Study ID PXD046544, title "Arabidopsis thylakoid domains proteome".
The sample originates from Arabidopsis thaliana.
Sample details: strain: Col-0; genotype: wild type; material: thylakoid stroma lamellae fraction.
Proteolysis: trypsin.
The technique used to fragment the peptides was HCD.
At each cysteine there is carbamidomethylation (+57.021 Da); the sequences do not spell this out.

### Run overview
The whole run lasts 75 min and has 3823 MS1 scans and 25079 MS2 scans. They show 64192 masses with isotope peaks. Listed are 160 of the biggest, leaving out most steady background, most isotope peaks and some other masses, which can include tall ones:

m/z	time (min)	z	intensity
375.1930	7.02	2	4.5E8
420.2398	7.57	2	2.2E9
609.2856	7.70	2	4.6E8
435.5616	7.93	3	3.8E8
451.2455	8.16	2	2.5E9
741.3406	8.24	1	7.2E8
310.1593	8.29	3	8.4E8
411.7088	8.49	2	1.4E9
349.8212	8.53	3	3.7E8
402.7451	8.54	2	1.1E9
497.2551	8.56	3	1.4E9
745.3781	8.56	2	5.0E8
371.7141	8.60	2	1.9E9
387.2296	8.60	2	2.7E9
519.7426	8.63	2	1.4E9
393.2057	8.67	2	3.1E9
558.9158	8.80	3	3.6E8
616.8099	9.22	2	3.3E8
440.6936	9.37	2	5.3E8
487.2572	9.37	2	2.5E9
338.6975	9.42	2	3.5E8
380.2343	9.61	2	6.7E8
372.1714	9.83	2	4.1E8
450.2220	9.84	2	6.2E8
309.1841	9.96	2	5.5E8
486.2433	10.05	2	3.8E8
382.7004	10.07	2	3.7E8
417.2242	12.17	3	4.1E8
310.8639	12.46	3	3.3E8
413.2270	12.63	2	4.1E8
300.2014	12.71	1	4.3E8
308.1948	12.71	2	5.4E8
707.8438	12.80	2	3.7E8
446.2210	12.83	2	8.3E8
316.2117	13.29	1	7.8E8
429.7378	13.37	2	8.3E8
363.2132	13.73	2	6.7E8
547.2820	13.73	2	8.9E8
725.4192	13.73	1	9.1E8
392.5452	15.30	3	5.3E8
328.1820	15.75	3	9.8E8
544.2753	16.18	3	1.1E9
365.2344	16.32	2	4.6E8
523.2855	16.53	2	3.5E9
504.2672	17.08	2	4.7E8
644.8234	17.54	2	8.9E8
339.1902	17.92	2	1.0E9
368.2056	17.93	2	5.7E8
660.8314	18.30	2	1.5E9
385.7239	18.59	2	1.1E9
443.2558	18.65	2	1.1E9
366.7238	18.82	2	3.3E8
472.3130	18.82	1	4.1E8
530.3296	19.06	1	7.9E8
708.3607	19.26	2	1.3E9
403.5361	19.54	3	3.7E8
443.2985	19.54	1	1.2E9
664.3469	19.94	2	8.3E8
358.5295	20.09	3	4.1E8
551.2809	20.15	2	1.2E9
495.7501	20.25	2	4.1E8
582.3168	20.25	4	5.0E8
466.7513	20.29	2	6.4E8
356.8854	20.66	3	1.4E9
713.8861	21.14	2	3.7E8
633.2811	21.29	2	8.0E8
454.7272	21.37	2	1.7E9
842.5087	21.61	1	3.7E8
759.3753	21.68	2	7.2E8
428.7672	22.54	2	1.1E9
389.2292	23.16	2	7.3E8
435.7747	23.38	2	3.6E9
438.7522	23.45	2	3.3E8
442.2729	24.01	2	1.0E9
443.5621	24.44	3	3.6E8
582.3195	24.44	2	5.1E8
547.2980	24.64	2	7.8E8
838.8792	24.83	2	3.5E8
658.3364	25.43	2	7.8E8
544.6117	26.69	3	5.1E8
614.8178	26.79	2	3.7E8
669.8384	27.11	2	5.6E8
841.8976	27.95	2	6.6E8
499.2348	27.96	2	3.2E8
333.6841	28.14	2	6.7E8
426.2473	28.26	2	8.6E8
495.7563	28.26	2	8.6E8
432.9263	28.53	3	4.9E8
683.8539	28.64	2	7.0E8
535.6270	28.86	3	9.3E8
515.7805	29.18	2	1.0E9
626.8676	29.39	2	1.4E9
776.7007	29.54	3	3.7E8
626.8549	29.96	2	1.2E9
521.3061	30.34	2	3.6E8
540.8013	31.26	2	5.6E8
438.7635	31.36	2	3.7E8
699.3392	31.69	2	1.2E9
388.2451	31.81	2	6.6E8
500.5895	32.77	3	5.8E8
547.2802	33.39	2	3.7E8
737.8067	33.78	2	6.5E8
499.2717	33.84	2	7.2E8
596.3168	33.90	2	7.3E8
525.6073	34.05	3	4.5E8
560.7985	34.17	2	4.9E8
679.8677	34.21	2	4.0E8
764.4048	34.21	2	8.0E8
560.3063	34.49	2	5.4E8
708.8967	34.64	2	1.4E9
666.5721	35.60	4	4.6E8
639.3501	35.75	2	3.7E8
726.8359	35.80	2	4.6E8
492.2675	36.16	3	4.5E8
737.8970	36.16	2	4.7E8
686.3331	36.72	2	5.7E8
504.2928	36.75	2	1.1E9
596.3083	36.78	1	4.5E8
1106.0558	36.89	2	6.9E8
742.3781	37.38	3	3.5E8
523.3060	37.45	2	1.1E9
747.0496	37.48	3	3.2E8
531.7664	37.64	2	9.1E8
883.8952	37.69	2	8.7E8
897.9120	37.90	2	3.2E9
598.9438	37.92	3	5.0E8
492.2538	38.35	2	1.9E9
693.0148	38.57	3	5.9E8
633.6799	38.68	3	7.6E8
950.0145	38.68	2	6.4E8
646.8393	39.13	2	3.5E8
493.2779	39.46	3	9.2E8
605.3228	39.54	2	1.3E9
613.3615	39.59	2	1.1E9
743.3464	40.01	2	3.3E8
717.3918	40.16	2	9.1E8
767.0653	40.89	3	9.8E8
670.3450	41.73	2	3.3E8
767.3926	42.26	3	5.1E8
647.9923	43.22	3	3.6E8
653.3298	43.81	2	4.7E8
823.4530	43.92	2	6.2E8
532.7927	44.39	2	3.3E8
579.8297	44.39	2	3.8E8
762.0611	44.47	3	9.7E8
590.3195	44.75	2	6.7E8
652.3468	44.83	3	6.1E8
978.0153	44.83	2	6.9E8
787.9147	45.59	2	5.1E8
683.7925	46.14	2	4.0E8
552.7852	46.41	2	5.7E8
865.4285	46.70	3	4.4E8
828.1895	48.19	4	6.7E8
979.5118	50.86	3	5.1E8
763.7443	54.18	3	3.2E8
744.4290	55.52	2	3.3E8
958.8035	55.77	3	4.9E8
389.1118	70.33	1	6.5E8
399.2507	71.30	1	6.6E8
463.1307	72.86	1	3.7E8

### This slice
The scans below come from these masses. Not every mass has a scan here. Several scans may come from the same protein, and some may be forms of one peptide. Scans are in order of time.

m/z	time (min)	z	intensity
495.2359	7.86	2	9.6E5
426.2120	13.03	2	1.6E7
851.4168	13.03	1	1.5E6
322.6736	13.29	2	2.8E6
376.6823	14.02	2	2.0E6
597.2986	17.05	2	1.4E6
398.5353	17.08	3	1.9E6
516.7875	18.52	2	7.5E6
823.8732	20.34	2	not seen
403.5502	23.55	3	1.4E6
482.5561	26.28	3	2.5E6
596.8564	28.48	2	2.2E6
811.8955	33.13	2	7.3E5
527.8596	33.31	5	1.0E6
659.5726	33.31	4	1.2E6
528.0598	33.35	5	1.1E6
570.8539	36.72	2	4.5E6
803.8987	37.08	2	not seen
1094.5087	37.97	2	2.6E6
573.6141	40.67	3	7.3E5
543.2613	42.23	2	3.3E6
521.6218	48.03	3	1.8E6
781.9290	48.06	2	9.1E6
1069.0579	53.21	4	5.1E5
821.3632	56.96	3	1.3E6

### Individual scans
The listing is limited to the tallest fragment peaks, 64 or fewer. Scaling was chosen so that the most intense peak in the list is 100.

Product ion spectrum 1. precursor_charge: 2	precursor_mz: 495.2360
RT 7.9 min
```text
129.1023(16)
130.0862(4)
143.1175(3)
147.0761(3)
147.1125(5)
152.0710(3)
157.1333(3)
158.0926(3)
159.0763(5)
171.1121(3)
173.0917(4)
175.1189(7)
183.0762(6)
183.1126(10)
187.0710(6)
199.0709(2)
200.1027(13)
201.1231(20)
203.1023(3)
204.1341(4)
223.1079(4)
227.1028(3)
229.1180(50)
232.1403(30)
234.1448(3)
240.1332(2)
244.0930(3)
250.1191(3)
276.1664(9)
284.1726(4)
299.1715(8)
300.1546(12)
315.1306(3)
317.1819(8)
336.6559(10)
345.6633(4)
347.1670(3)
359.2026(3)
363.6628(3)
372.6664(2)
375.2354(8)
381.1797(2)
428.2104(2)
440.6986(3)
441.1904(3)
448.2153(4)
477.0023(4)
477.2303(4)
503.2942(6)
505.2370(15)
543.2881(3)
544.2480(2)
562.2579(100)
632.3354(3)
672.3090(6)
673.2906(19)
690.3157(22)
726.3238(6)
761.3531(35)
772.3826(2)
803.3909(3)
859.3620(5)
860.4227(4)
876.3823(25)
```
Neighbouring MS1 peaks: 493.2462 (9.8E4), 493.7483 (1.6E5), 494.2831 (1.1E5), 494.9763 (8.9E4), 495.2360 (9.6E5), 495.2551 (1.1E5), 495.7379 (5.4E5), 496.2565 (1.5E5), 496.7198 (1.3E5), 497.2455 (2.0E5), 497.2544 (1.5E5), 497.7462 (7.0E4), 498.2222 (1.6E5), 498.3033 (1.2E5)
Assignments: 158.0926 [y1-NH3] | 159.0763 [int. GT] | 175.1189 [y1] | 187.0710 [int. DA] | 200.1027 [int. AQ] | 201.1231 [a2] | 229.1180 [b2] | 232.1403 [y2] | 300.1546 [b3] | 315.1306 [int. DAQ] | 336.6559 [y7-H2O++] | 345.6633 [y7++] | 347.1670 [y3] | 372.6664 [y8-NH3++] | 381.1797 [y8++] | 428.2104 [b4] | 448.2153 [y4] | 505.2370 [y5] | 544.2480 [y6-H2O] | 562.2579 [y6] | 672.3090 [y7-H2O] | 673.2906 [y7-NH3] | 690.3157 [y7] | 761.3531 [y8] | 876.3823 [y9]
Call: LDAQGGTDGR
Match confidence: 0.99
Competing matches: none
Protein: Jacalin-related lectin 22 (JAL22, O80950) (or a close relative)

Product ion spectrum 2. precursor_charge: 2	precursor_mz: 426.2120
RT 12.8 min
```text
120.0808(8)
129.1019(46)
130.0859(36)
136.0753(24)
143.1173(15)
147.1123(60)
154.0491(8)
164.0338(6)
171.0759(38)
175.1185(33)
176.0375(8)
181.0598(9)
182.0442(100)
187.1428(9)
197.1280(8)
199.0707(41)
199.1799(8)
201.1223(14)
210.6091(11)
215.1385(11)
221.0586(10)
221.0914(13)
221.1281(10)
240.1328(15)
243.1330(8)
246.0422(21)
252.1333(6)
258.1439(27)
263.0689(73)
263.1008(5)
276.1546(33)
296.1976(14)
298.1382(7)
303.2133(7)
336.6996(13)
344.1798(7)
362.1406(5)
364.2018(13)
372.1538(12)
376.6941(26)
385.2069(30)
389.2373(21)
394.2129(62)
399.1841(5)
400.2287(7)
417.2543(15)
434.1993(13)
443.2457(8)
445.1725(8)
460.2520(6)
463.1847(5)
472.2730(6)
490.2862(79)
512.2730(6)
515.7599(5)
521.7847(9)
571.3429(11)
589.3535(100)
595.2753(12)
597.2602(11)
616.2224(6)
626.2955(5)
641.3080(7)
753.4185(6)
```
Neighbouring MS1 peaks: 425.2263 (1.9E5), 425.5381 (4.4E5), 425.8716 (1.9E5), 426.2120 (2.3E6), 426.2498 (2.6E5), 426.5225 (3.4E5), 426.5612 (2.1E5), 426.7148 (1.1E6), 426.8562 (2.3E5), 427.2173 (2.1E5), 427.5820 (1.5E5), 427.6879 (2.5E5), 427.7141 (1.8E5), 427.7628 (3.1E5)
Assignments: 129.1019 [y1-H2O] | 130.0859 [y1-NH3] | 147.1123 [y1] | 199.0707 [b2-CH4SO] | 258.1439 [y2-H2O] | 263.0689 [b2] | 276.1546 [y2] | 298.1382 [b3-CH4SO] | 344.1798 [int. TLE] | 362.1406 [b3] | 389.2373 [y3] | 394.2129 [precursor-CH4SO++] | 399.1841 [b4-CH4SO] | 443.2457 [int. VTLE] | 445.1725 [b4-H2O] | 463.1847 [b4] | 472.2730 [y4-H2O] | 490.2862 [y4] | 512.2730 [b5-CH4SO] | 571.3429 [y5-H2O] | 589.3535 [y5] | 641.3080 [b6-CH4SO]
Call: DM[+15.9949]VTLEK
Match confidence: 0.99
Competing matches: none
Protein: Protein HIGH CHLOROPHYLL FLUORESCENCE PHENOTYPE 244, chloroplastic (HCF244, O65502)

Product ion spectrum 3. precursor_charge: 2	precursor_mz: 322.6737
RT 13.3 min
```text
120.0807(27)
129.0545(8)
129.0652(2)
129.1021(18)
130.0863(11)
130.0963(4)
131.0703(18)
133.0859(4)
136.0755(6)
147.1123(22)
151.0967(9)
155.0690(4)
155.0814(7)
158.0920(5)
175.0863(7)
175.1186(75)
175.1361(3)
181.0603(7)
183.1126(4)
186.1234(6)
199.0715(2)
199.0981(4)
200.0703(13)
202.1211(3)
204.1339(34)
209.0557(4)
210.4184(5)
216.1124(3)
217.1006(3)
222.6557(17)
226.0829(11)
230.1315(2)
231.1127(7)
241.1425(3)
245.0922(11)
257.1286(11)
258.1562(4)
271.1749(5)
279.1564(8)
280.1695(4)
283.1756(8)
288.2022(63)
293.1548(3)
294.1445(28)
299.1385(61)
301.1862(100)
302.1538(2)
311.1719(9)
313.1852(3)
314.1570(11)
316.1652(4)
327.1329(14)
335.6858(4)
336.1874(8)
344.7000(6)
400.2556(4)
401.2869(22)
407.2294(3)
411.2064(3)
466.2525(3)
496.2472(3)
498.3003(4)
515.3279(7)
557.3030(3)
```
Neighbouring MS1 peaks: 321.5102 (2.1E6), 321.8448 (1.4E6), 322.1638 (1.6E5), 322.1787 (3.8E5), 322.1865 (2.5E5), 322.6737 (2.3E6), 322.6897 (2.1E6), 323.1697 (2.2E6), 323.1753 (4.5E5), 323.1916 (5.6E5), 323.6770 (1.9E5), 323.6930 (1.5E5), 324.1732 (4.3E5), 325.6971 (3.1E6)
Assignments: none
Call: unidentified

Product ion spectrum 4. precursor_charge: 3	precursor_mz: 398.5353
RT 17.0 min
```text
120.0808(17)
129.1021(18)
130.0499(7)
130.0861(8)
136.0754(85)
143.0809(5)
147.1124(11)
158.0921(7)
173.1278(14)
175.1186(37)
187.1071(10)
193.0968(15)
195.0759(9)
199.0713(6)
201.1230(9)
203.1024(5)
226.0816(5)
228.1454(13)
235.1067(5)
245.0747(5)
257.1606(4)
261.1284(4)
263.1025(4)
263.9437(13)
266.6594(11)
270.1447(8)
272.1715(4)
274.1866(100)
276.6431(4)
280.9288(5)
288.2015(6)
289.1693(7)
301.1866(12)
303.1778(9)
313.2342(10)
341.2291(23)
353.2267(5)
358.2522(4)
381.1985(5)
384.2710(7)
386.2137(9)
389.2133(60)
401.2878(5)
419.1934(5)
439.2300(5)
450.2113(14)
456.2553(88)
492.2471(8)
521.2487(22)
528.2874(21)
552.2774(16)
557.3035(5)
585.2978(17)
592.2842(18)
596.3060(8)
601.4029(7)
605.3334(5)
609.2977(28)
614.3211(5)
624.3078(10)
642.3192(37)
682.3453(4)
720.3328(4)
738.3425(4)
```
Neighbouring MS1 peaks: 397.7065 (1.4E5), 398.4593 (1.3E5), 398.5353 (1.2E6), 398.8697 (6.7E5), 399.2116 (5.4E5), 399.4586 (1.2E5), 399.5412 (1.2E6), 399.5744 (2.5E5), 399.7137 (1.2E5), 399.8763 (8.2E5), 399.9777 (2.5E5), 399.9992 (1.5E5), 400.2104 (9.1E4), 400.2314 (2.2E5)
Assignments: 136.0754 [imm Y] | 158.0921 [y1-NH3] | 175.1186 [y1] | 228.1454 [b2] | 245.0747 [int. DE] | 257.1606 [y2-NH3] | 274.1866 [y2] | 276.6431 [y4++] | 313.2342 [a3] | 341.2291 [b3] | 389.2133 [y3] | 439.2300 [b4-NH3] | 456.2553 [b4] | 552.2774 [y4] | 557.3035 [a5] | 585.2978 [b5] | 609.2977 [y5] | 614.3211 [a6] | 624.3078 [b6-H2O] | 642.3192 [b6] | 720.3328 [y6-H2O] | 738.3425 [y6]
Call: RALDEGYDVR
Match confidence: 0.99
Competing matches: none
Protein: Protein HIGH CHLOROPHYLL FLUORESCENCE PHENOTYPE 244, chloroplastic (HCF244, O65502)

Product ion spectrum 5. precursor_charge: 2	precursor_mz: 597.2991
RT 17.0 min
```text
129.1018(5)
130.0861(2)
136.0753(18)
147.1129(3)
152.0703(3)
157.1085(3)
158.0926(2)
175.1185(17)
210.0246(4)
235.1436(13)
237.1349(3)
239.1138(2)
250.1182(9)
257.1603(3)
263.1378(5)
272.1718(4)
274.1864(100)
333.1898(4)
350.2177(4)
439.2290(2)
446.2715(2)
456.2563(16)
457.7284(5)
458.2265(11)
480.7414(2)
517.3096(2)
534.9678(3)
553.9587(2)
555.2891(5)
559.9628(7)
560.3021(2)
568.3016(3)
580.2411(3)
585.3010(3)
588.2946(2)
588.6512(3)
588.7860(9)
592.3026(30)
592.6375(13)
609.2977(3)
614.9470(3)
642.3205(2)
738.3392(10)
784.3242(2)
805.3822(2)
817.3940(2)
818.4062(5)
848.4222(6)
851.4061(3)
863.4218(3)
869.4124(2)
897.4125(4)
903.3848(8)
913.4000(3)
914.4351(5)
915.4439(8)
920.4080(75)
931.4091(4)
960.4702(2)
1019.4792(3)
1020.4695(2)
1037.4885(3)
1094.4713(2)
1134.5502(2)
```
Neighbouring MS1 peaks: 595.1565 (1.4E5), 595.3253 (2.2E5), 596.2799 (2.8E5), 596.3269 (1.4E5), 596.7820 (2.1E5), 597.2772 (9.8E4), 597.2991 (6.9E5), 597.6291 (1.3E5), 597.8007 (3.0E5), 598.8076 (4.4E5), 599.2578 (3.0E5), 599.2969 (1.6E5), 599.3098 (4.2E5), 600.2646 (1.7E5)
Same neutral mass as scan 4, in a different charge state and at about the same time. Shared peaks include that scan's b4, b5, b6, y1, y2, y5 and y6.
Assignments: 136.0753 [imm Y] | 157.1085 [y1-H2O] | 158.0926 [y1-NH3] | 175.1185 [y1] | 257.1603 [y2-NH3] | 274.1864 [y2] | 439.2290 [b4-NH3] | 456.2563 [b4] | 585.3010 [b5] | 588.2946 [precursor-H2O++] | 588.7860 [precursor-NH3++] | 609.2977 [y5] | 642.3205 [b6] | 738.3392 [y6] | 805.3822 [b7] | 903.3848 [b8-NH3] | 920.4080 [b8] | 1019.4792 [b9] | 1020.4695 [y9-NH3] | 1037.4885 [y9]
Call: RALDEGYDVR
Match confidence: 0.99
Competing matches: none
Protein: Protein HIGH CHLOROPHYLL FLUORESCENCE PHENOTYPE 244, chloroplastic (HCF244, O65502)

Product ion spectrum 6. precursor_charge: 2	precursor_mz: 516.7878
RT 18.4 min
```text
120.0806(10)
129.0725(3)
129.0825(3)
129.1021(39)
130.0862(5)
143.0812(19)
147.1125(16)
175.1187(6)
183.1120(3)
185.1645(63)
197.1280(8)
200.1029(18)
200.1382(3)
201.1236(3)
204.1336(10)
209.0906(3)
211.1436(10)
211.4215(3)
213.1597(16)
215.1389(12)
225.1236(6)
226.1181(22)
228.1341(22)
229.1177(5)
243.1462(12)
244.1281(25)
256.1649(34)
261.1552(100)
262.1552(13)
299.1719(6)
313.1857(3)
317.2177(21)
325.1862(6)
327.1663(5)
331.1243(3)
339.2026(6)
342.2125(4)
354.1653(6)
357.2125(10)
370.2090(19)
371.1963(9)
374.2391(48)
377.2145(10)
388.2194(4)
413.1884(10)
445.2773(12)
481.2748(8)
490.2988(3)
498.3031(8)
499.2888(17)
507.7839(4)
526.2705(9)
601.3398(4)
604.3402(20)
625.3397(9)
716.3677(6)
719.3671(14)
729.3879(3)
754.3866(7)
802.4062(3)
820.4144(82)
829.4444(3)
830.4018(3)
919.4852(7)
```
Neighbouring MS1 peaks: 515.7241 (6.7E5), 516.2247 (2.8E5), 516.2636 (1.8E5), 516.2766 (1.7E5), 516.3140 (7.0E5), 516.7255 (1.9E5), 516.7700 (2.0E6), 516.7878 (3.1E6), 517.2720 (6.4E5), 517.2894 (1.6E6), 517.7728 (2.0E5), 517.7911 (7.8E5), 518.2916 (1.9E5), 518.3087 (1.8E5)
Assignments: 175.1187 [y1] | 185.1645 [a2] | 213.1597 [b2] | 331.1243 [int. TDN] | 377.2145 [y3] | 490.2988 [y4] | 507.7839 [precursor-H2O++] | 604.3402 [y5] | 719.3671 [y6] | 802.4062 [y7-H2O] | 820.4144 [y7] | 919.4852 [y8]
Call: LVTDNITTR
Match confidence: 0.99
Competing matches: none
Protein: Sodium/proton antiporter 1 (NHD1, Q9LT68)

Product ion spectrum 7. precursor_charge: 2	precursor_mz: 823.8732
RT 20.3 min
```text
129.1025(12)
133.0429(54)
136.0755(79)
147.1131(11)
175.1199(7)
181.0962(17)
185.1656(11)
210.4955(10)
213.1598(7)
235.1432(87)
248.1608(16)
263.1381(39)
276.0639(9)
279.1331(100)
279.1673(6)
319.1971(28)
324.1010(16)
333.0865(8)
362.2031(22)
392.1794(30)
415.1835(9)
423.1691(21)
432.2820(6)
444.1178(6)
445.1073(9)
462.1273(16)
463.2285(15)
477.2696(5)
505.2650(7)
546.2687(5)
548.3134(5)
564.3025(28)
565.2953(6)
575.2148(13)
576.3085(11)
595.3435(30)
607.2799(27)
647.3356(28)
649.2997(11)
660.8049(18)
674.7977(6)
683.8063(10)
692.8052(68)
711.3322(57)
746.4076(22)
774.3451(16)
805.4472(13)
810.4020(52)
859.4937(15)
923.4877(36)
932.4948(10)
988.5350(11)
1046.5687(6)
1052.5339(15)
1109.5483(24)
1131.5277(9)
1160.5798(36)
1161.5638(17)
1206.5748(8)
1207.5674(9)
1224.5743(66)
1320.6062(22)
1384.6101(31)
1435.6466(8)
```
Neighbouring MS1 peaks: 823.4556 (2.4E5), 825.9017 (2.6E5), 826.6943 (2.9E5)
Assignments: 129.1025 [y1-H2O] | 133.0429 [imm C(cam)] | 136.0755 [imm Y] | 147.1131 [y1] | 185.1656 [int. LV-CO] | 213.1598 [int. LV] | 235.1432 [a2] | 248.1608 [y2] | 263.1381 [b2] | 276.0639 [int. CN[+0.9840]] | 324.1010 [int. YC] | 333.0865 [int. CN[+0.9840]G] | 362.2031 [y4] | 415.1835 [int. N[+0.9840]GEL] | 423.1691 [b3] | 462.1273 [int. CN[+0.9840]GE] | 546.2687 [y11-H2O++] | 564.3025 [y6] | 647.3356 [y7-CH4SO] | 660.8049 [y13-CH4SO++] | 683.8063 [y13-H2O++] | 692.8052 [y13++] | 711.3322 [y7] | 746.4076 [y8-CH4SO] | 774.3451 [y14++] | 810.4020 [y8] | 859.4937 [y9-CH4SO] | 923.4877 [y9] | 988.5350 [y10-CH4SO] | 1052.5339 [y10] | 1109.5483 [y11] | 1160.5798 [y12-CH4SO] | 1206.5748 [y12-H2O] | 1224.5743 [y12] | 1320.6062 [y13-CH4SO] | 1384.6101 [y13]
Call: VYCN[+0.9840]GELVM[+15.9949]TTGGTK
Match confidence: 0.99
Competing matches: none
Protein: Large ribosomal subunit protein bL31c (RPL31, Q9FWS4)

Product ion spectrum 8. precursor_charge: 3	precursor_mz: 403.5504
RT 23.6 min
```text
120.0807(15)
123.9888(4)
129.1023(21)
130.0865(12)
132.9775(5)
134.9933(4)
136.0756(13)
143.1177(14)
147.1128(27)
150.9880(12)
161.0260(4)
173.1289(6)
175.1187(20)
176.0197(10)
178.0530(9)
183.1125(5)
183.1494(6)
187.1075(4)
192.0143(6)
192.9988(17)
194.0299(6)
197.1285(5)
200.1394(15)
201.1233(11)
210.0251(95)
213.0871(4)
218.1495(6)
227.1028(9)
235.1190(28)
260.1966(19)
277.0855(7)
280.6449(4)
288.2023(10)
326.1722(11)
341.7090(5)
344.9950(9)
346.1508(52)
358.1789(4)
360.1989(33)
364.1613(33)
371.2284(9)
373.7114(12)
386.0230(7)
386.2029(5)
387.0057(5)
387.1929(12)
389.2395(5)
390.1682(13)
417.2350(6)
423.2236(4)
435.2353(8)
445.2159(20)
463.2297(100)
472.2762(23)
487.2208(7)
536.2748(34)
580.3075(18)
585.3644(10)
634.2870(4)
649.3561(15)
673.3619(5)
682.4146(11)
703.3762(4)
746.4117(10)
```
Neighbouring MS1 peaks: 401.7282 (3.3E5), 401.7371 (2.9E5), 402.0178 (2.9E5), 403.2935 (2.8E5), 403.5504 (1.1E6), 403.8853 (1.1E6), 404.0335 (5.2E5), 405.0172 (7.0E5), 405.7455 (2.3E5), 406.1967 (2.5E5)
Assignments: 129.1023 [y1-H2O] | 130.0865 [y1-NH3] | 147.1128 [y1] | 197.1285 [int. VP] | 227.1028 [int. PE] | 235.1190 [b2] | 260.1966 [y2] | 277.0855 [int. M[+15.9949]E] | 280.6449 [b5++] | 326.1722 [int. PEV] | 341.7090 [y6-CH4SO++] | 346.1508 [b3-H2O] | 358.1789 [int. PLM[+15.9949]] | 364.1613 [b3] | 371.2284 [y3-H2O] | 373.7114 [y6++] | 389.2395 [y3] | 390.1682 [int. LM[+15.9949]E] | 423.2236 [int. PEVP] | 435.2353 [a4] | 445.2159 [b4-H2O] | 463.2297 [b4] | 472.2762 [y4-CH4SO] | 487.2208 [int. PLM[+15.9949]E] | 536.2748 [y4] | 585.3644 [y5-CH4SO] | 649.3561 [y5] | 673.3619 [b6] | 682.4146 [y6-CH4SO] | 746.4117 [y6]
Call: HPEVPLM[+15.9949]EIK
Match confidence: 0.99
Competing matches: none
Protein: Protein HIGH CHLOROPHYLL FLUORESCENCE PHENOTYPE 244, chloroplastic (HCF244, O65502)

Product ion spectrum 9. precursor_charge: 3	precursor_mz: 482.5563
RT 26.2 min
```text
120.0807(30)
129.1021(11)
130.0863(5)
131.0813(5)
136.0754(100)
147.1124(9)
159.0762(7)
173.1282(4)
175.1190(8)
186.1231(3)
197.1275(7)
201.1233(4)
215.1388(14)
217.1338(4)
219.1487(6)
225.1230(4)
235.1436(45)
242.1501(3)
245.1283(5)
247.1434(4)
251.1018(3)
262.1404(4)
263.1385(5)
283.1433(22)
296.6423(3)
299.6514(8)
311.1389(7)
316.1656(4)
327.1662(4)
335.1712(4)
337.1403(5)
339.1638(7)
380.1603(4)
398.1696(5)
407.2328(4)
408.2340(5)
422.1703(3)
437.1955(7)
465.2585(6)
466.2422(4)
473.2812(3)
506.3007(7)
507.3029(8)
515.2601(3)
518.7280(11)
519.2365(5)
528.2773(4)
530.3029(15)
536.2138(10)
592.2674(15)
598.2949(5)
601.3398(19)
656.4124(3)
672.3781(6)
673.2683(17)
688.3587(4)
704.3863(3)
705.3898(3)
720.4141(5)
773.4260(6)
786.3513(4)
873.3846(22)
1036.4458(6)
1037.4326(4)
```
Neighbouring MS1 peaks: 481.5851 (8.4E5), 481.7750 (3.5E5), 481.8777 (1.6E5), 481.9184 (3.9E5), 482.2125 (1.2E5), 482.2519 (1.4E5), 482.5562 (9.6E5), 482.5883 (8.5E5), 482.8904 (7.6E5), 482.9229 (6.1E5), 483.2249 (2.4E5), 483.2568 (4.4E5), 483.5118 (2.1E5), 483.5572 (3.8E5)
Assignments: 120.0807 [imm F] | 129.1021 [y1-H2O] | 130.0863 [y1-NH3] | 136.0754 [imm Y] | 147.1124 [y1] | 173.1282 [int. SI-CO] | 201.1233 [int. SI] | 219.1487 [int. VF-CO] | 235.1436 [a2] | 245.1283 [b2-H2O] | 247.1434 [int. VF] | 251.1018 [int. YS] | 262.1404 [y2] | 263.1385 [b2] | 283.1433 [int. FY-CO] | 311.1389 [int. FY] | 337.1403 [y5++] | 380.1603 [int. FYS-H2O] | 398.1696 [int. FYS] | 422.1703 [y3] | 437.1955 [y7++] | 518.7280 [y8++] | 536.2138 [y4] | 592.2674 [y9++] | 673.2683 [y5] | 786.3513 [y6] | 873.3846 [y7] | 1036.4458 [y8]
Call: YVFYSIHNCDK
Match confidence: 0.99
Competing matches: none
Protein: Protein HIGH CHLOROPHYLL FLUORESCENCE PHENOTYPE 244, chloroplastic (HCF244, O65502)

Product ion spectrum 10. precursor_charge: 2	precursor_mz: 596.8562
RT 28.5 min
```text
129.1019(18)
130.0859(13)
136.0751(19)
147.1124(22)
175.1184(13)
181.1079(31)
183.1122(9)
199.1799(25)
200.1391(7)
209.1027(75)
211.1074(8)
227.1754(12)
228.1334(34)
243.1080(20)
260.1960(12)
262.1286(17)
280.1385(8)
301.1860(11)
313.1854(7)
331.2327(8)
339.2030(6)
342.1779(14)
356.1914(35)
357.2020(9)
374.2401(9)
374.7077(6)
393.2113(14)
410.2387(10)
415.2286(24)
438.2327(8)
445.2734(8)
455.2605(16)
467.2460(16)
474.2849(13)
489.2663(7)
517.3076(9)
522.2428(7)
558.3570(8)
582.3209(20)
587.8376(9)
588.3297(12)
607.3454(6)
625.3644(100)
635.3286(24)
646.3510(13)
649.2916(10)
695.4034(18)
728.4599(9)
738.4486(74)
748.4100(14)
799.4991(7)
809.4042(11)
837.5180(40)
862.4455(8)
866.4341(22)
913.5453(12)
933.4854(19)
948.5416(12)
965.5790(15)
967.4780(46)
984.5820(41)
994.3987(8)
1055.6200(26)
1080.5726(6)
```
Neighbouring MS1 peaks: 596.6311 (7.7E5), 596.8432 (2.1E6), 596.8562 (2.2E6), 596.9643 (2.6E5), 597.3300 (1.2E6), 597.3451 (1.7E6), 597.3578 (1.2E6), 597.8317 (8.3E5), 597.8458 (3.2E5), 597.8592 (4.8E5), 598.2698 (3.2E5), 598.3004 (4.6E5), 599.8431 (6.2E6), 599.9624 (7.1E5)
Assignments: 129.1019 [y1-H2O] | 130.0859 [y1-NH3] | 147.1124 [y1] | 200.1391 [a2] | 211.1074 [b2-NH3] | 228.1334 [b2] | 301.1860 [y3] | 313.1854 [y7++] | 342.1779 [int. NQV] | 356.1914 [b3] | 415.2286 [y5] | 438.2327 [b4-NH3] | 455.2605 [b4] | 625.3644 [y7] | 738.4486 [y8] | 837.5180 [y9] | 948.5416 [y10-NH3] | 965.5790 [y10]
Call: INQVLPIGGPGK
Match confidence: 0.99
Competing matches: none
Protein: Divinyl chlorophyllide a 8-vinyl-reductase, chloroplastic (DVR, Q1H537)
Likely co-fragmented peptide: HAANAGLLNALK, charge 2, m/z 596.84; its peaks: 209.1027 [b2] | 260.1960 [y2] | 280.1385 [b3] | 331.2327 [y3] | 445.2734 [y4] | 522.2428 [b6] | 558.3570 [y5] | 635.3286 [b7] | 728.4599 [y7] | 748.4100 [b8] | 799.4991 [y8] | 862.4455 [b9] | 913.5453 [y9] | 933.4854 [b10] | 984.5820 [y10] | 1055.6200 [y11]

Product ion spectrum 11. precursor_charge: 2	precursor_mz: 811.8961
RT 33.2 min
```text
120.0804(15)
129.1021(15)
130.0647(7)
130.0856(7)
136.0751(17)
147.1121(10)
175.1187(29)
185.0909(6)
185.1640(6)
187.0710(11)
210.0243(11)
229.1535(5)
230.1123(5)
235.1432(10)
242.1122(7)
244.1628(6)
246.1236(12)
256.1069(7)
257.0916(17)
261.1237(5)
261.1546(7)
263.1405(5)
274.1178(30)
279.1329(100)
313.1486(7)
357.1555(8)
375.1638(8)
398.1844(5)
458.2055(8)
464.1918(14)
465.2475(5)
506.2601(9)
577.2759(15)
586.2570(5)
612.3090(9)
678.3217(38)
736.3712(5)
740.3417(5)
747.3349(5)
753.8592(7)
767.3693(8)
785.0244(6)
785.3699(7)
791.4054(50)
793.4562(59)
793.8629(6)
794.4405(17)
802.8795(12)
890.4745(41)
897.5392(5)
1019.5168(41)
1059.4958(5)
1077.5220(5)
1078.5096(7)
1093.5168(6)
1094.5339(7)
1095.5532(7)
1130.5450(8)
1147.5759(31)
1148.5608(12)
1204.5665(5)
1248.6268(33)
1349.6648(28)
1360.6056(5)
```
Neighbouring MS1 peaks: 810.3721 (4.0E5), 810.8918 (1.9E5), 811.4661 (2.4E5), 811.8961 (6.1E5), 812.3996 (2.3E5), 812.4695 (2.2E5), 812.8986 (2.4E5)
Assignments: 175.1187 [y1] | 230.1123 [int. TQ] | 246.1236 [a2] | 256.1069 [b2-H2O] | 274.1178 [b2] | 357.1555 [b3-H2O] | 375.1638 [b3] | 458.2055 [b4-H2O] | 464.1918 [y3] | 577.2759 [y4] | 586.2570 [b5-H2O] | 678.3217 [y5] | 767.3693 [y12-H2O++] | 791.4054 [y6] | 890.4745 [y7] | 1019.5168 [y8] | 1130.5450 [y9-NH3] | 1147.5759 [y9] | 1248.6268 [y10] | 1349.6648 [y11]
Call: AW[+15.9949]TTQEVITLCER
Match confidence: 0.75
Competing matches: something else (prob. 0.25)
Protein: Protein HIGH CHLOROPHYLL FLUORESCENCE PHENOTYPE 244, chloroplastic (HCF244, O65502), if the peptide is right

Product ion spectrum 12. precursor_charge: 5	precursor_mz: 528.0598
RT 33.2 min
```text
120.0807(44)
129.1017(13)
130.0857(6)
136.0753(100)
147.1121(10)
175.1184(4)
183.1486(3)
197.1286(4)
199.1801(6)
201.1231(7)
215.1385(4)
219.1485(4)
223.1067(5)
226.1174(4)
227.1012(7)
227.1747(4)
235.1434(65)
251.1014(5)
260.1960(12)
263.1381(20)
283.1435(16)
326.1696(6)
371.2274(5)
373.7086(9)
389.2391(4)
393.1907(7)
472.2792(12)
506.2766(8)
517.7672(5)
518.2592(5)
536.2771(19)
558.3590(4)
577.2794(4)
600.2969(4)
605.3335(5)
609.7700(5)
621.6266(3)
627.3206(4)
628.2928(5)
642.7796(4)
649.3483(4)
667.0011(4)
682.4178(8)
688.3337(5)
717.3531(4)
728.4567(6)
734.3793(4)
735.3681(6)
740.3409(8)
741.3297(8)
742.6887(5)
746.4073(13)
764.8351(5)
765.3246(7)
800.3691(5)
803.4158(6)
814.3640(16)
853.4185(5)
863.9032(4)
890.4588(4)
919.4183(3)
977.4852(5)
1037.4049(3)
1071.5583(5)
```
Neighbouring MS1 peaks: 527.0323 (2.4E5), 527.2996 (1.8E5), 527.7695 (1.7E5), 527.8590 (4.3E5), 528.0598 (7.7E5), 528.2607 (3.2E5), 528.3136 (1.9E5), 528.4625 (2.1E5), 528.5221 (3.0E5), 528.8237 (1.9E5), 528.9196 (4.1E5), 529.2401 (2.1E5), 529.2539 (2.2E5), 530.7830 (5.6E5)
Assignments: 120.0807 [imm F] | 129.1017 [y1-H2O] | 130.0857 [y1-NH3] | 136.0753 [imm Y] | 147.1121 [y1] | 197.1286 [int. VP] | 201.1231 [int. SI] | 223.1067 [int. YS-CO] | 227.1012 [int. PE] | 235.1434 [a2] | 251.1014 [int. YS] | 260.1960 [y2] | 263.1381 [b2] | 326.1696 [int. PEV] | 371.2274 [y3-H2O] | 373.7086 [y6++] | 389.2391 [y3] | 518.2592 [y4-H2O] | 536.2771 [y4] | 621.6266 [y15+++] | 649.3483 [y5] | 688.3337 [y17+++] | 742.6887 [y18+++] | 746.4073 [y6] | 1071.5583 [y9]
Call: YVFYSIHNCDKHPEVPLM[+15.9949]EIK selected as M+1
Match confidence: 0.95
Competing matches: none
Protein: Protein HIGH CHLOROPHYLL FLUORESCENCE PHENOTYPE 244, chloroplastic (HCF244, O65502)

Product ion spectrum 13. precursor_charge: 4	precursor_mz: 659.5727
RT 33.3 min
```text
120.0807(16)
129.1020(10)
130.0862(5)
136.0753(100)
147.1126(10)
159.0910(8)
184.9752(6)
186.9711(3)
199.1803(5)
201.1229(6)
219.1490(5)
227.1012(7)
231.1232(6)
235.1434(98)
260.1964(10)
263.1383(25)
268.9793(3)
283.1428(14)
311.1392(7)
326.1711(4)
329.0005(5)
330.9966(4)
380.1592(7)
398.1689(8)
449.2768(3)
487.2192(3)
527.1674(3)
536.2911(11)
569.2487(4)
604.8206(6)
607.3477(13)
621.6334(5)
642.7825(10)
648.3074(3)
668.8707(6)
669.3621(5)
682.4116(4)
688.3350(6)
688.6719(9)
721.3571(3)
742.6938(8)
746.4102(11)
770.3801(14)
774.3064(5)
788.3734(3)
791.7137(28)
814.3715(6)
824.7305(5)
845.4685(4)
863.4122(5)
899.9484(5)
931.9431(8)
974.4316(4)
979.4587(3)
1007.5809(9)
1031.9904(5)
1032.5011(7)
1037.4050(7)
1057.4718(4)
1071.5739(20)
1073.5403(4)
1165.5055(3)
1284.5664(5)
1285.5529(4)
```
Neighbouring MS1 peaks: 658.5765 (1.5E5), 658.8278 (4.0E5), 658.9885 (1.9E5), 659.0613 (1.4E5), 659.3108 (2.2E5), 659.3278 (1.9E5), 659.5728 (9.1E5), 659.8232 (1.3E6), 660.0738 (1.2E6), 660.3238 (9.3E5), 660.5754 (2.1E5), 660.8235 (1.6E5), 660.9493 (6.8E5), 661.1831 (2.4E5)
Relative to scan 8, this peptide measures about 1426.63 Da heavier. Shared peaks include that scan's y1, y2 and y6.
Assignments: 120.0807 [imm F] | 129.1020 [y1-H2O] | 130.0862 [y1-NH3] | 136.0753 [imm Y] | 147.1126 [y1] | 201.1229 [int. SI] | 227.1012 [int. PE] | 235.1434 [a2] | 260.1964 [y2] | 263.1383 [b2] | 283.1428 [int. FY-CO] | 311.1392 [int. FY] | 326.1711 [int. PEV] | 380.1592 [int. FYS-H2O] | 398.1689 [int. FYS] | 487.2192 [int. PLM[+15.9949]E] | 527.1674 [int. HNCD] | 536.2911 [y9++] | 604.8206 [y10++] | 621.6334 [y15+++] | 668.8707 [y11++] | 682.4116 [y6-CH4SO] | 688.3350 [y17+++] | 688.6719 [y17+++ isotope] | 742.6938 [y18+++] | 746.4102 [y6] | 791.7137 [y19+++] | 824.7305 [y20+++] | 863.4122 [y14++] | 899.9484 [y15-CH4SO++] | 931.9431 [y15++] | 1007.5809 [y9-CH4SO] | 1071.5739 [y9]
Call: YVFYSIHNCDKHPEVPLM[+15.9949]EIK
Match confidence: 0.99
Competing matches: none
Protein: Protein HIGH CHLOROPHYLL FLUORESCENCE PHENOTYPE 244, chloroplastic (HCF244, O65502)

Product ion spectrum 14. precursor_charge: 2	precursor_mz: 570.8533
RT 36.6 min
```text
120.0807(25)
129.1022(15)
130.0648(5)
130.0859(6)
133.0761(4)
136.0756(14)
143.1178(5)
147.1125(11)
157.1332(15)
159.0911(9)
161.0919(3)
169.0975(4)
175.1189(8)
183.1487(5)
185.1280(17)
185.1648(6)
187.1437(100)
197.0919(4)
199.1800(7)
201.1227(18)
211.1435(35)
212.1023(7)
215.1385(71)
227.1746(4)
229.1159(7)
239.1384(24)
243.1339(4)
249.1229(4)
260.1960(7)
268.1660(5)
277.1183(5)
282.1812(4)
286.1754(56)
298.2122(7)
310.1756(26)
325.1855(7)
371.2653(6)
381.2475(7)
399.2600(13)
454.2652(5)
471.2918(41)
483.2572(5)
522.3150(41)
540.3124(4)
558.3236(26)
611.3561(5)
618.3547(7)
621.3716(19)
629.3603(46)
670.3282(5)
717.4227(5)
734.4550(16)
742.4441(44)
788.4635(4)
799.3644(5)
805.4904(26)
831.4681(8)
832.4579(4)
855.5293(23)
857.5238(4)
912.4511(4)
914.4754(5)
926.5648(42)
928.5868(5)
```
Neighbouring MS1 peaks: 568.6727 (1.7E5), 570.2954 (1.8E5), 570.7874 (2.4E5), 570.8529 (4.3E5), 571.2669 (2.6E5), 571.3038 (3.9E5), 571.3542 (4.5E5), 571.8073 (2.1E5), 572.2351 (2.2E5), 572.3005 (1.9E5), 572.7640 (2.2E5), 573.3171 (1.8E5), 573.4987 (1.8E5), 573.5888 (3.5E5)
Assignments: 129.1022 [y1-H2O] | 130.0859 [y1-NH3] | 147.1125 [y1] | 157.1332 [int. LA-CO] | 185.1280 [int. LA] | 187.1437 [a2] | 199.1800 [int. LL-CO] | 212.1023 [int. PN] | 215.1385 [b2] | 227.1746 [int. LL] | 260.1960 [y2] | 268.1660 [b3-H2O] | 286.1754 [b3] | 298.2122 [int. LAL] | 325.1855 [int. PNL] | 371.2653 [a4] | 381.2475 [b4-H2O] | 399.2600 [b4] | 454.2652 [y4-NH3] | 471.2918 [y4] | 540.3124 [y5-H2O] | 558.3236 [y5] | 611.3561 [y6-H2O] | 629.3603 [y6] | 742.4441 [y7] | 855.5293 [y8] | 926.5648 [y9]
Call: TLALLASPNLK
Match confidence: 0.99
Competing matches: none
Protein: Rhodanese-like domain-containing protein 4A, chloroplastic (STR4A, Q56XR7)

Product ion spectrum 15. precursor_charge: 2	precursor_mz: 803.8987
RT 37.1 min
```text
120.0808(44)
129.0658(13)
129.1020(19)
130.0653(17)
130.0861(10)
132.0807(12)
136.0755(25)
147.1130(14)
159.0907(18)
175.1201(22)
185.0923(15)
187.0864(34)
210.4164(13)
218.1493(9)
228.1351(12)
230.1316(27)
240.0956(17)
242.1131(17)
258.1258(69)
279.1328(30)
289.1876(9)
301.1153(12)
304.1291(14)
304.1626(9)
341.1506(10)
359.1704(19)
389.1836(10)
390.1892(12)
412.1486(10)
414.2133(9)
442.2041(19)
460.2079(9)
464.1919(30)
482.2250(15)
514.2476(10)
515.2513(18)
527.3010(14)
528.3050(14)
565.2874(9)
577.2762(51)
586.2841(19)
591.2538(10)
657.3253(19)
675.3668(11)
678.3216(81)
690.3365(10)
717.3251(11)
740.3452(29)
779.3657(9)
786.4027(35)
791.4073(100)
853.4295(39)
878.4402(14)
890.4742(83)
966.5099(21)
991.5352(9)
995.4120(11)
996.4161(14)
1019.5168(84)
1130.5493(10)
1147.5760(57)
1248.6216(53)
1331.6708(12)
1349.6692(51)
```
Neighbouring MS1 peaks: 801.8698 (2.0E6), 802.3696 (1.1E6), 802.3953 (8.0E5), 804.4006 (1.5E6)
Assignments: 159.0907 [imm W] | 175.1201 [y1] | 230.1316 [a2] | 258.1258 [b2] | 304.1626 [y2] | 359.1704 [b3] | 389.1836 [int. WTT] | 442.2041 [b4-H2O] | 464.1919 [y3] | 565.2874 [y9-H2O++] | 577.2762 [y4] | 678.3216 [y5] | 717.3251 [b6] | 791.4073 [y6] | 890.4742 [y7] | 1019.5168 [y8] | 1130.5493 [y9-NH3] | 1147.5760 [y9] | 1248.6216 [y10] | 1331.6708 [y11-H2O] | 1349.6692 [y11]
Call: AWTTQEVITLCER
Match confidence: 0.99
Competing matches: none
Protein: Protein HIGH CHLOROPHYLL FLUORESCENCE PHENOTYPE 244, chloroplastic (HCF244, O65502)

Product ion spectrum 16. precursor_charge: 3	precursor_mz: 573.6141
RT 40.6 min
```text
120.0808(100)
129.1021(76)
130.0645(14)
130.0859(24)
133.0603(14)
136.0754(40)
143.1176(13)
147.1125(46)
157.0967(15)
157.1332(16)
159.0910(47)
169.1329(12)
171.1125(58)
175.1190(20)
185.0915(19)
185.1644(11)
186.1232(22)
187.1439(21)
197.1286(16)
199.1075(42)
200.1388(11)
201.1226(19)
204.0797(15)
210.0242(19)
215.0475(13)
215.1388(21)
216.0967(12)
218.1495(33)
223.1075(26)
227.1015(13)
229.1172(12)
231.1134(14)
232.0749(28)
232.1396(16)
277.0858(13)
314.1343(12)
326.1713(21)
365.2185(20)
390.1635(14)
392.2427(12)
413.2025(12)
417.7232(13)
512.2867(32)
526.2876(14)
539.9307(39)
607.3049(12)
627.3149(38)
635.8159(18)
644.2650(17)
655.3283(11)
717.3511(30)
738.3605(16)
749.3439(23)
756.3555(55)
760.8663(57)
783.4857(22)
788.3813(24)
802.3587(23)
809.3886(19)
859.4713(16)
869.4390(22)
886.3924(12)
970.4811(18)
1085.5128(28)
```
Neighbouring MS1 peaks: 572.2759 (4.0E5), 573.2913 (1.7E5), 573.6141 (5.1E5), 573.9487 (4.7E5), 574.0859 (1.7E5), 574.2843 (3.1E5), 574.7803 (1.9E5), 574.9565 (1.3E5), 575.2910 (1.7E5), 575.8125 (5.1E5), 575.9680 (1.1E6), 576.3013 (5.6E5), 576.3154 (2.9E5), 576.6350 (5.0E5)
Assignments: 120.0808 [imm F] | 129.1021 [y1-H2O] | 130.0859 [y1-NH3] | 136.0754 [imm Y] | 147.1125 [y1] | 157.0967 [int. PS-CO] | 171.1125 [a2] | 185.0915 [int. PS] | 186.1232 [int. GK] | 187.1439 [int. TL-CO] | 197.1286 [int. TL-H2O] | 199.1075 [b2] | 200.1388 [y2-H2O] | 201.1226 [y2-NH3] | 215.1388 [int. TL] | 218.1495 [y2] | 365.2185 [y3] | 512.2867 [y4] | 539.9307 [y14+++] | 607.3049 [y10++] | 627.3149 [y5] | 635.8159 [y11++] | 717.3511 [y12++] | 749.3439 [b7] | 756.3555 [y6] | 760.8663 [y13++] | 809.3886 [y14++] | 869.4390 [y7] | 970.4811 [y8] | 1085.5128 [y9]
Call: TPSYGKDTLEDFFAK
Match confidence: 0.99
Competing matches: none
Protein: Divinyl chlorophyllide a 8-vinyl-reductase, chloroplastic (DVR, Q1H537)

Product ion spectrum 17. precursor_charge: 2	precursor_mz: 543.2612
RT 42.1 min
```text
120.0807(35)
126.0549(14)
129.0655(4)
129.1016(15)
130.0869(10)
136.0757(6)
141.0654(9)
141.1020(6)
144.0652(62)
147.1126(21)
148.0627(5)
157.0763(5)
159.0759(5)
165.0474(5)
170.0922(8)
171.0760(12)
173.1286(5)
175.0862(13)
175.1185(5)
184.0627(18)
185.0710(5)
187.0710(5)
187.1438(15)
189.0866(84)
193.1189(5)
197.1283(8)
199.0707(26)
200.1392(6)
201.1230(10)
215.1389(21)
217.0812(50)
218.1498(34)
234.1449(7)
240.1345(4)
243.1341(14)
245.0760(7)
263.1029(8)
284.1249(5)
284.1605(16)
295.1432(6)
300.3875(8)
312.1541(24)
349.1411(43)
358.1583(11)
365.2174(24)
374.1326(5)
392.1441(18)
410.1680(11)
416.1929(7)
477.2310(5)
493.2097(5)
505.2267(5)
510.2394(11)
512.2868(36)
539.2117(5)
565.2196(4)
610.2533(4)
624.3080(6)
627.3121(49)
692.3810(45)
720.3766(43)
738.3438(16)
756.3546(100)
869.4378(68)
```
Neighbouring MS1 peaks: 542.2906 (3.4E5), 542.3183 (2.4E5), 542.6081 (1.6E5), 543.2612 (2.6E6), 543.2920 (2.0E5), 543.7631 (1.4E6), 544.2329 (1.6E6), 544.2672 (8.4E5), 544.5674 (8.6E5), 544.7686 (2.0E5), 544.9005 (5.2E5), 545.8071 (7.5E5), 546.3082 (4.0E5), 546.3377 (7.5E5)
Against scan 16, this peptide measures about 633.31 Da lighter. Recurring here: that scan's y1, y2, y3, y4, y5, y6 and y7.
Assignments: 120.0807 [imm F] | 129.1016 [y1-H2O] | 130.0869 [y1-NH3] | 147.1126 [y1] | 187.1438 [int. TL-CO] | 189.0866 [a2] | 197.1283 [int. TL-H2O] | 199.0707 [b2-H2O] | 200.1392 [y2-H2O] | 201.1230 [y2-NH3] | 215.1389 [int. TL] | 217.0812 [b2] | 218.1498 [y2] | 243.1341 [int. LE] | 245.0760 [int. ED] | 263.1029 [int. DF] | 295.1432 [int. FF] | 312.1541 [b3-H2O] | 358.1583 [int. LED] | 365.2174 [y3] | 374.1326 [int. EDF-H2O] | 392.1441 [int. EDF] | 410.1680 [int. DFF] | 477.2310 [y8-NH3++] | 505.2267 [int. LEDF] | 512.2868 [y4] | 539.2117 [int. EDFF] | 627.3121 [y5] | 738.3438 [y6-H2O] | 756.3546 [y6] | 869.4378 [y7]
Call: DTLEDFFAK
Match confidence: 0.99
Competing matches: none
Protein: Divinyl chlorophyllide a 8-vinyl-reductase, chloroplastic (DVR, Q1H537)

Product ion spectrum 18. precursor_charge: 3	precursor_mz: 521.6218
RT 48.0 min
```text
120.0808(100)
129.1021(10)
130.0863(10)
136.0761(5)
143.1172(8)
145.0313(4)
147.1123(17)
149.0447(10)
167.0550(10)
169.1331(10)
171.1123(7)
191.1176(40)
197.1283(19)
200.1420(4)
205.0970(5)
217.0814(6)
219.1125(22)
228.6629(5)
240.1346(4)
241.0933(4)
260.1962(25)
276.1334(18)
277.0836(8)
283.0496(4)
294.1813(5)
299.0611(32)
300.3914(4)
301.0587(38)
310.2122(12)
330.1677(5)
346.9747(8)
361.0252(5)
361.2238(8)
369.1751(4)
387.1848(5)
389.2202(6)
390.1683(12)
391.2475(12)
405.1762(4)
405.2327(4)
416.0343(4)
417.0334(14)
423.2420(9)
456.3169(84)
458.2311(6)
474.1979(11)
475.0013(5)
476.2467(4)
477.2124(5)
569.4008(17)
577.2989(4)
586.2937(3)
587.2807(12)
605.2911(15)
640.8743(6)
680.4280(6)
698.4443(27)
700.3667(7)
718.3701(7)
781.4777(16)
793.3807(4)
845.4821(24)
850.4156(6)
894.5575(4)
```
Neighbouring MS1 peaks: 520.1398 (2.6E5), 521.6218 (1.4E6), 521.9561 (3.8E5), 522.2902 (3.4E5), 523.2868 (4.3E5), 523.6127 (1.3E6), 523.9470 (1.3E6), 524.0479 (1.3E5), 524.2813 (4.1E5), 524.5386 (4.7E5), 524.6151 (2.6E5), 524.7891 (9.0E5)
Assignments: 120.0808 [imm F] | 129.1021 [y1-H2O] | 130.0863 [y1-NH3] | 143.1172 [int. GL-CO] | 147.1123 [y1] | 169.1331 [int. PV-CO] | 171.1123 [int. GL] | 191.1176 [a2] | 197.1283 [int. PV] | 217.0814 [int. SE] | 219.1125 [b2] | 228.6629 [y4++] | 260.1962 [y2] | 276.1334 [b3] | 277.0836 [int. M[+15.9949]E] | 310.2122 [int. IPV] | 330.1677 [int. LSE] | 361.2238 [a4] | 387.1848 [int. GLSE] | 389.2202 [b4] | 390.1683 [int. EIM[+15.9949]] | 423.2420 [y7++] | 456.3169 [y4] | 476.2467 [b5] | 569.4008 [y5] | 577.2989 [a6] | 587.2807 [b6-H2O] | 605.2911 [b6] | 680.4280 [y6-H2O] | 698.4443 [y6] | 700.3667 [b7-H2O] | 718.3701 [b7] | 781.4777 [y7-CH4SO] | 845.4821 [y7] | 894.5575 [y8-CH4SO]
Call: FAGLSEIM[+15.9949]EIPVLK
Match confidence: 0.99
Competing matches: none
Protein: Large ribosomal subunit protein bL31c (RPL31, Q9FWS4)

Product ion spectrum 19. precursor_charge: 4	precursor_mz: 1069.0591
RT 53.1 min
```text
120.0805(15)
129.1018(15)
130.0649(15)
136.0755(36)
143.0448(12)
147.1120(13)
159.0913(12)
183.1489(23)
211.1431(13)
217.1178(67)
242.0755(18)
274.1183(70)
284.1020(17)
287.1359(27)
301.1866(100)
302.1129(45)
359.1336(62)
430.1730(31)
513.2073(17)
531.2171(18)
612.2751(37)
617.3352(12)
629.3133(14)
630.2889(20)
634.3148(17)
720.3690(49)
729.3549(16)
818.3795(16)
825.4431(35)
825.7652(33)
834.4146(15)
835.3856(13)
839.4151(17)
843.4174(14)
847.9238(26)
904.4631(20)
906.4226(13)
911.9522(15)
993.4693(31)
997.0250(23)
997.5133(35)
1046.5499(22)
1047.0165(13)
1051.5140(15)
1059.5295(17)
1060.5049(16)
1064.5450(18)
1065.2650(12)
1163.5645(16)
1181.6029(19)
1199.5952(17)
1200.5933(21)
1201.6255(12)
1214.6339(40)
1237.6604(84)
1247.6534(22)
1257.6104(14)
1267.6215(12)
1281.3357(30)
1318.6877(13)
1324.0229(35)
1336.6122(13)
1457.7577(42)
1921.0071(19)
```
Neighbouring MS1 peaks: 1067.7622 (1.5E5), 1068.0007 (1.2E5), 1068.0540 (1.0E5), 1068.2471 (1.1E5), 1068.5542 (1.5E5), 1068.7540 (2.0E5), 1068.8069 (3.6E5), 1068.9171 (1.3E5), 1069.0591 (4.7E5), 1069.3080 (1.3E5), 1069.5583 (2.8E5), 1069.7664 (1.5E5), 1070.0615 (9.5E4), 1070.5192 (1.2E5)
Assignments: 129.1018 [y1-H2O] | 147.1120 [y1] | 159.0913 [imm W] | 183.1489 [int. IP-CO] | 211.1431 [int. IP] | 274.1183 [a2] | 284.1020 [b2-H2O] | 302.1129 [b2] | 359.1336 [b3] | 430.1730 [b4] | 513.2073 [b5-H2O] | 531.2171 [b5] | 612.2751 [b6-H2O] | 629.3133 [y11++] | 630.2889 [b6] | 729.3549 [b7] | 825.4431 [y23+++] | 834.4146 [b16-NH3++] | 843.4174 [y15++] | 911.9522 [y16++] | 997.0250 [y18++] | 1046.5499 [y19++] | 1181.6029 [y33+++] | 1214.6339 [y34+++] | 1237.6604 [y23++] | 1247.6534 [y35+++] | 1257.6104 [y11] | 1281.3357 [y36+++] | 1324.0229 [y38+++] | 1457.7577 [y27++]
Call: DWGATVVNADLSKPETIPATLVGIHTVIDCATGRPEEPIK selected as M+2
Match confidence: 0.90
Competing matches: none
Protein: Protein HIGH CHLOROPHYLL FLUORESCENCE PHENOTYPE 244, chloroplastic (HCF244, O65502)

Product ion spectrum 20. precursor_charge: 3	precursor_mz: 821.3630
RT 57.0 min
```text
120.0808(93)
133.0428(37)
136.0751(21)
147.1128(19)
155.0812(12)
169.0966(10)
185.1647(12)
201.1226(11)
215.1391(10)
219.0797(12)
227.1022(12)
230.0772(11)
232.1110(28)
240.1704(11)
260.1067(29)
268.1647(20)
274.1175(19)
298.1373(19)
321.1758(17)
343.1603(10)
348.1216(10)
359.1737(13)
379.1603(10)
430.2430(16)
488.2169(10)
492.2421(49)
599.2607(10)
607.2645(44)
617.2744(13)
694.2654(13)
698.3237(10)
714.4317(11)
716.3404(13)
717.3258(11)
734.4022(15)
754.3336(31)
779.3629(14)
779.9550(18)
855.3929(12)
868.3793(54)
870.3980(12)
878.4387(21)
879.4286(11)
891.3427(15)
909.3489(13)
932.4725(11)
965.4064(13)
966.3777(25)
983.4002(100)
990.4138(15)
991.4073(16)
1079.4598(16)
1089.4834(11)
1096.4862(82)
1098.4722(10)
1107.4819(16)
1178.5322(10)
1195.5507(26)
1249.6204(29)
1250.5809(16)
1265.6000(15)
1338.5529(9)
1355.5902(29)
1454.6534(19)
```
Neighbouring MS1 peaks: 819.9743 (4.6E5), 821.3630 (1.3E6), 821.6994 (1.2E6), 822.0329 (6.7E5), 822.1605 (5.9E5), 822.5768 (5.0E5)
Assignments: 120.0808 [imm F] | 133.0428 [imm C(cam)] | 147.1128 [y1] | 201.1226 [int. TV] | 230.0772 [int. DN] | 232.1110 [int. VC-CO] | 260.1067 [int. VC] | 274.1175 [b3-H2O] | 321.1758 [y3] | 343.1603 [int. LDN] | 359.1737 [int. VVC] | 379.1603 [b4] | 488.2169 [int. CVLD] | 492.2421 [y5] | 607.2645 [y6] | 694.2654 [b7] | 754.3336 [y7] | 868.3793 [y8] | 891.3427 [b9-H2O] | 909.3489 [b9] | 965.4064 [y9-H2O] | 966.3777 [y9-NH3] | 983.4002 [y9] | 990.4138 [b10-H2O] | 991.4073 [b10-NH3] | 1079.4598 [y10-NH3] | 1089.4834 [b11-H2O] | 1096.4862 [y10] | 1107.4819 [b11] | 1178.5322 [y11-NH3] | 1195.5507 [y11] | 1338.5529 [y12-NH3] | 1355.5902 [y12] | 1454.6534 [y13]
Call: GSFSDAENTVVCVLDNFDGNSSK
Match confidence: 0.99
Competing matches: none
Protein: Rhodanese-like domain-containing protein 4A, chloroplastic (STR4A, Q56XR7)

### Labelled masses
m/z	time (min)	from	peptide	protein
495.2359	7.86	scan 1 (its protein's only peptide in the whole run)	LDAQGGTDGR	JAL22 (or a close relative) (rests on one peptide)
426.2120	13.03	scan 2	DM[+15.9949]VTLEK	HCF244
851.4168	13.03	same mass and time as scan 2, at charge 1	DM[+15.9949]VTLEK	HCF244
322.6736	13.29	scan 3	unknown	-
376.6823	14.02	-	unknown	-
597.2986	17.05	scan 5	RALDEGYDVR	HCF244
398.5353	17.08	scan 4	RALDEGYDVR	HCF244
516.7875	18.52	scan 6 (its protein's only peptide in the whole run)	LVTDNITTR	NHD1 (rests on one peptide)
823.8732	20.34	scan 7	VYCN[+0.9840]GELVM[+15.9949]TTGGTK	RPL31
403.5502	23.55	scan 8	HPEVPLM[+15.9949]EIK	HCF244
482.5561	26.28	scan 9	YVFYSIHNCDK	HCF244
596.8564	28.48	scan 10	INQVLPIGGPGK	DVR
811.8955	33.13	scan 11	AW[+15.9949]TTQEVITLCER (uncertain)	HCF244, if the peptide is right
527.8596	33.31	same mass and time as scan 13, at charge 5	YVFYSIHNCDKHPEVPLM[+15.9949]EIK	HCF244
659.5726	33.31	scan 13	YVFYSIHNCDKHPEVPLM[+15.9949]EIK	HCF244
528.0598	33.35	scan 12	YVFYSIHNCDKHPEVPLM[+15.9949]EIK selected as M+1	HCF244
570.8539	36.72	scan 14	TLALLASPNLK	STR4A
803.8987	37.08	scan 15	AWTTQEVITLCER	HCF244
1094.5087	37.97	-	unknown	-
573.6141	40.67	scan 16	TPSYGKDTLEDFFAK	DVR
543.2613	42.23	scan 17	DTLEDFFAK	DVR
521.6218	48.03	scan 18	FAGLSEIM[+15.9949]EIPVLK	RPL31
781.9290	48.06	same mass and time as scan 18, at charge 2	FAGLSEIM[+15.9949]EIPVLK	RPL31
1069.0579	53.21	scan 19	DWGATVVNADLSKPETIPATLVGIHTVIDCATGRPEEPIK selected as M+2	HCF244
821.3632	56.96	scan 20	GSFSDAENTVVCVLDNFDGNSSK	STR4A

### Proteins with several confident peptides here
- Scans 2, 4, 5, 8, 9, 12, 13, 15 and 19: 7 peptides of Protein HIGH CHLOROPHYLL FLUORESCENCE PHENOTYPE 244, chloroplastic (HCF244, O65502). These scans cover residues 98-107, 122-161, 183-203, 285-297 and 362-368 of its 395 residues. Scan 11 may belong here too.
- Scans 7 and 18: 2 peptides of Large ribosomal subunit protein bL31c (RPL31, Q9FWS4). These scans cover residues 63-77 and 113-126 of its 144 residues.
- Scans 10, 16 and 17: 3 peptides of Divinyl chlorophyllide a 8-vinyl-reductase, chloroplastic (DVR, Q1H537). These scans cover residues 297-308 and 387-401 of its 417 residues.
- Scans 14 and 20: 2 peptides of Rhodanese-like domain-containing protein 4A, chloroplastic (STR4A, Q56XR7). These scans cover residues 146-156 and 181-203 of its 264 residues.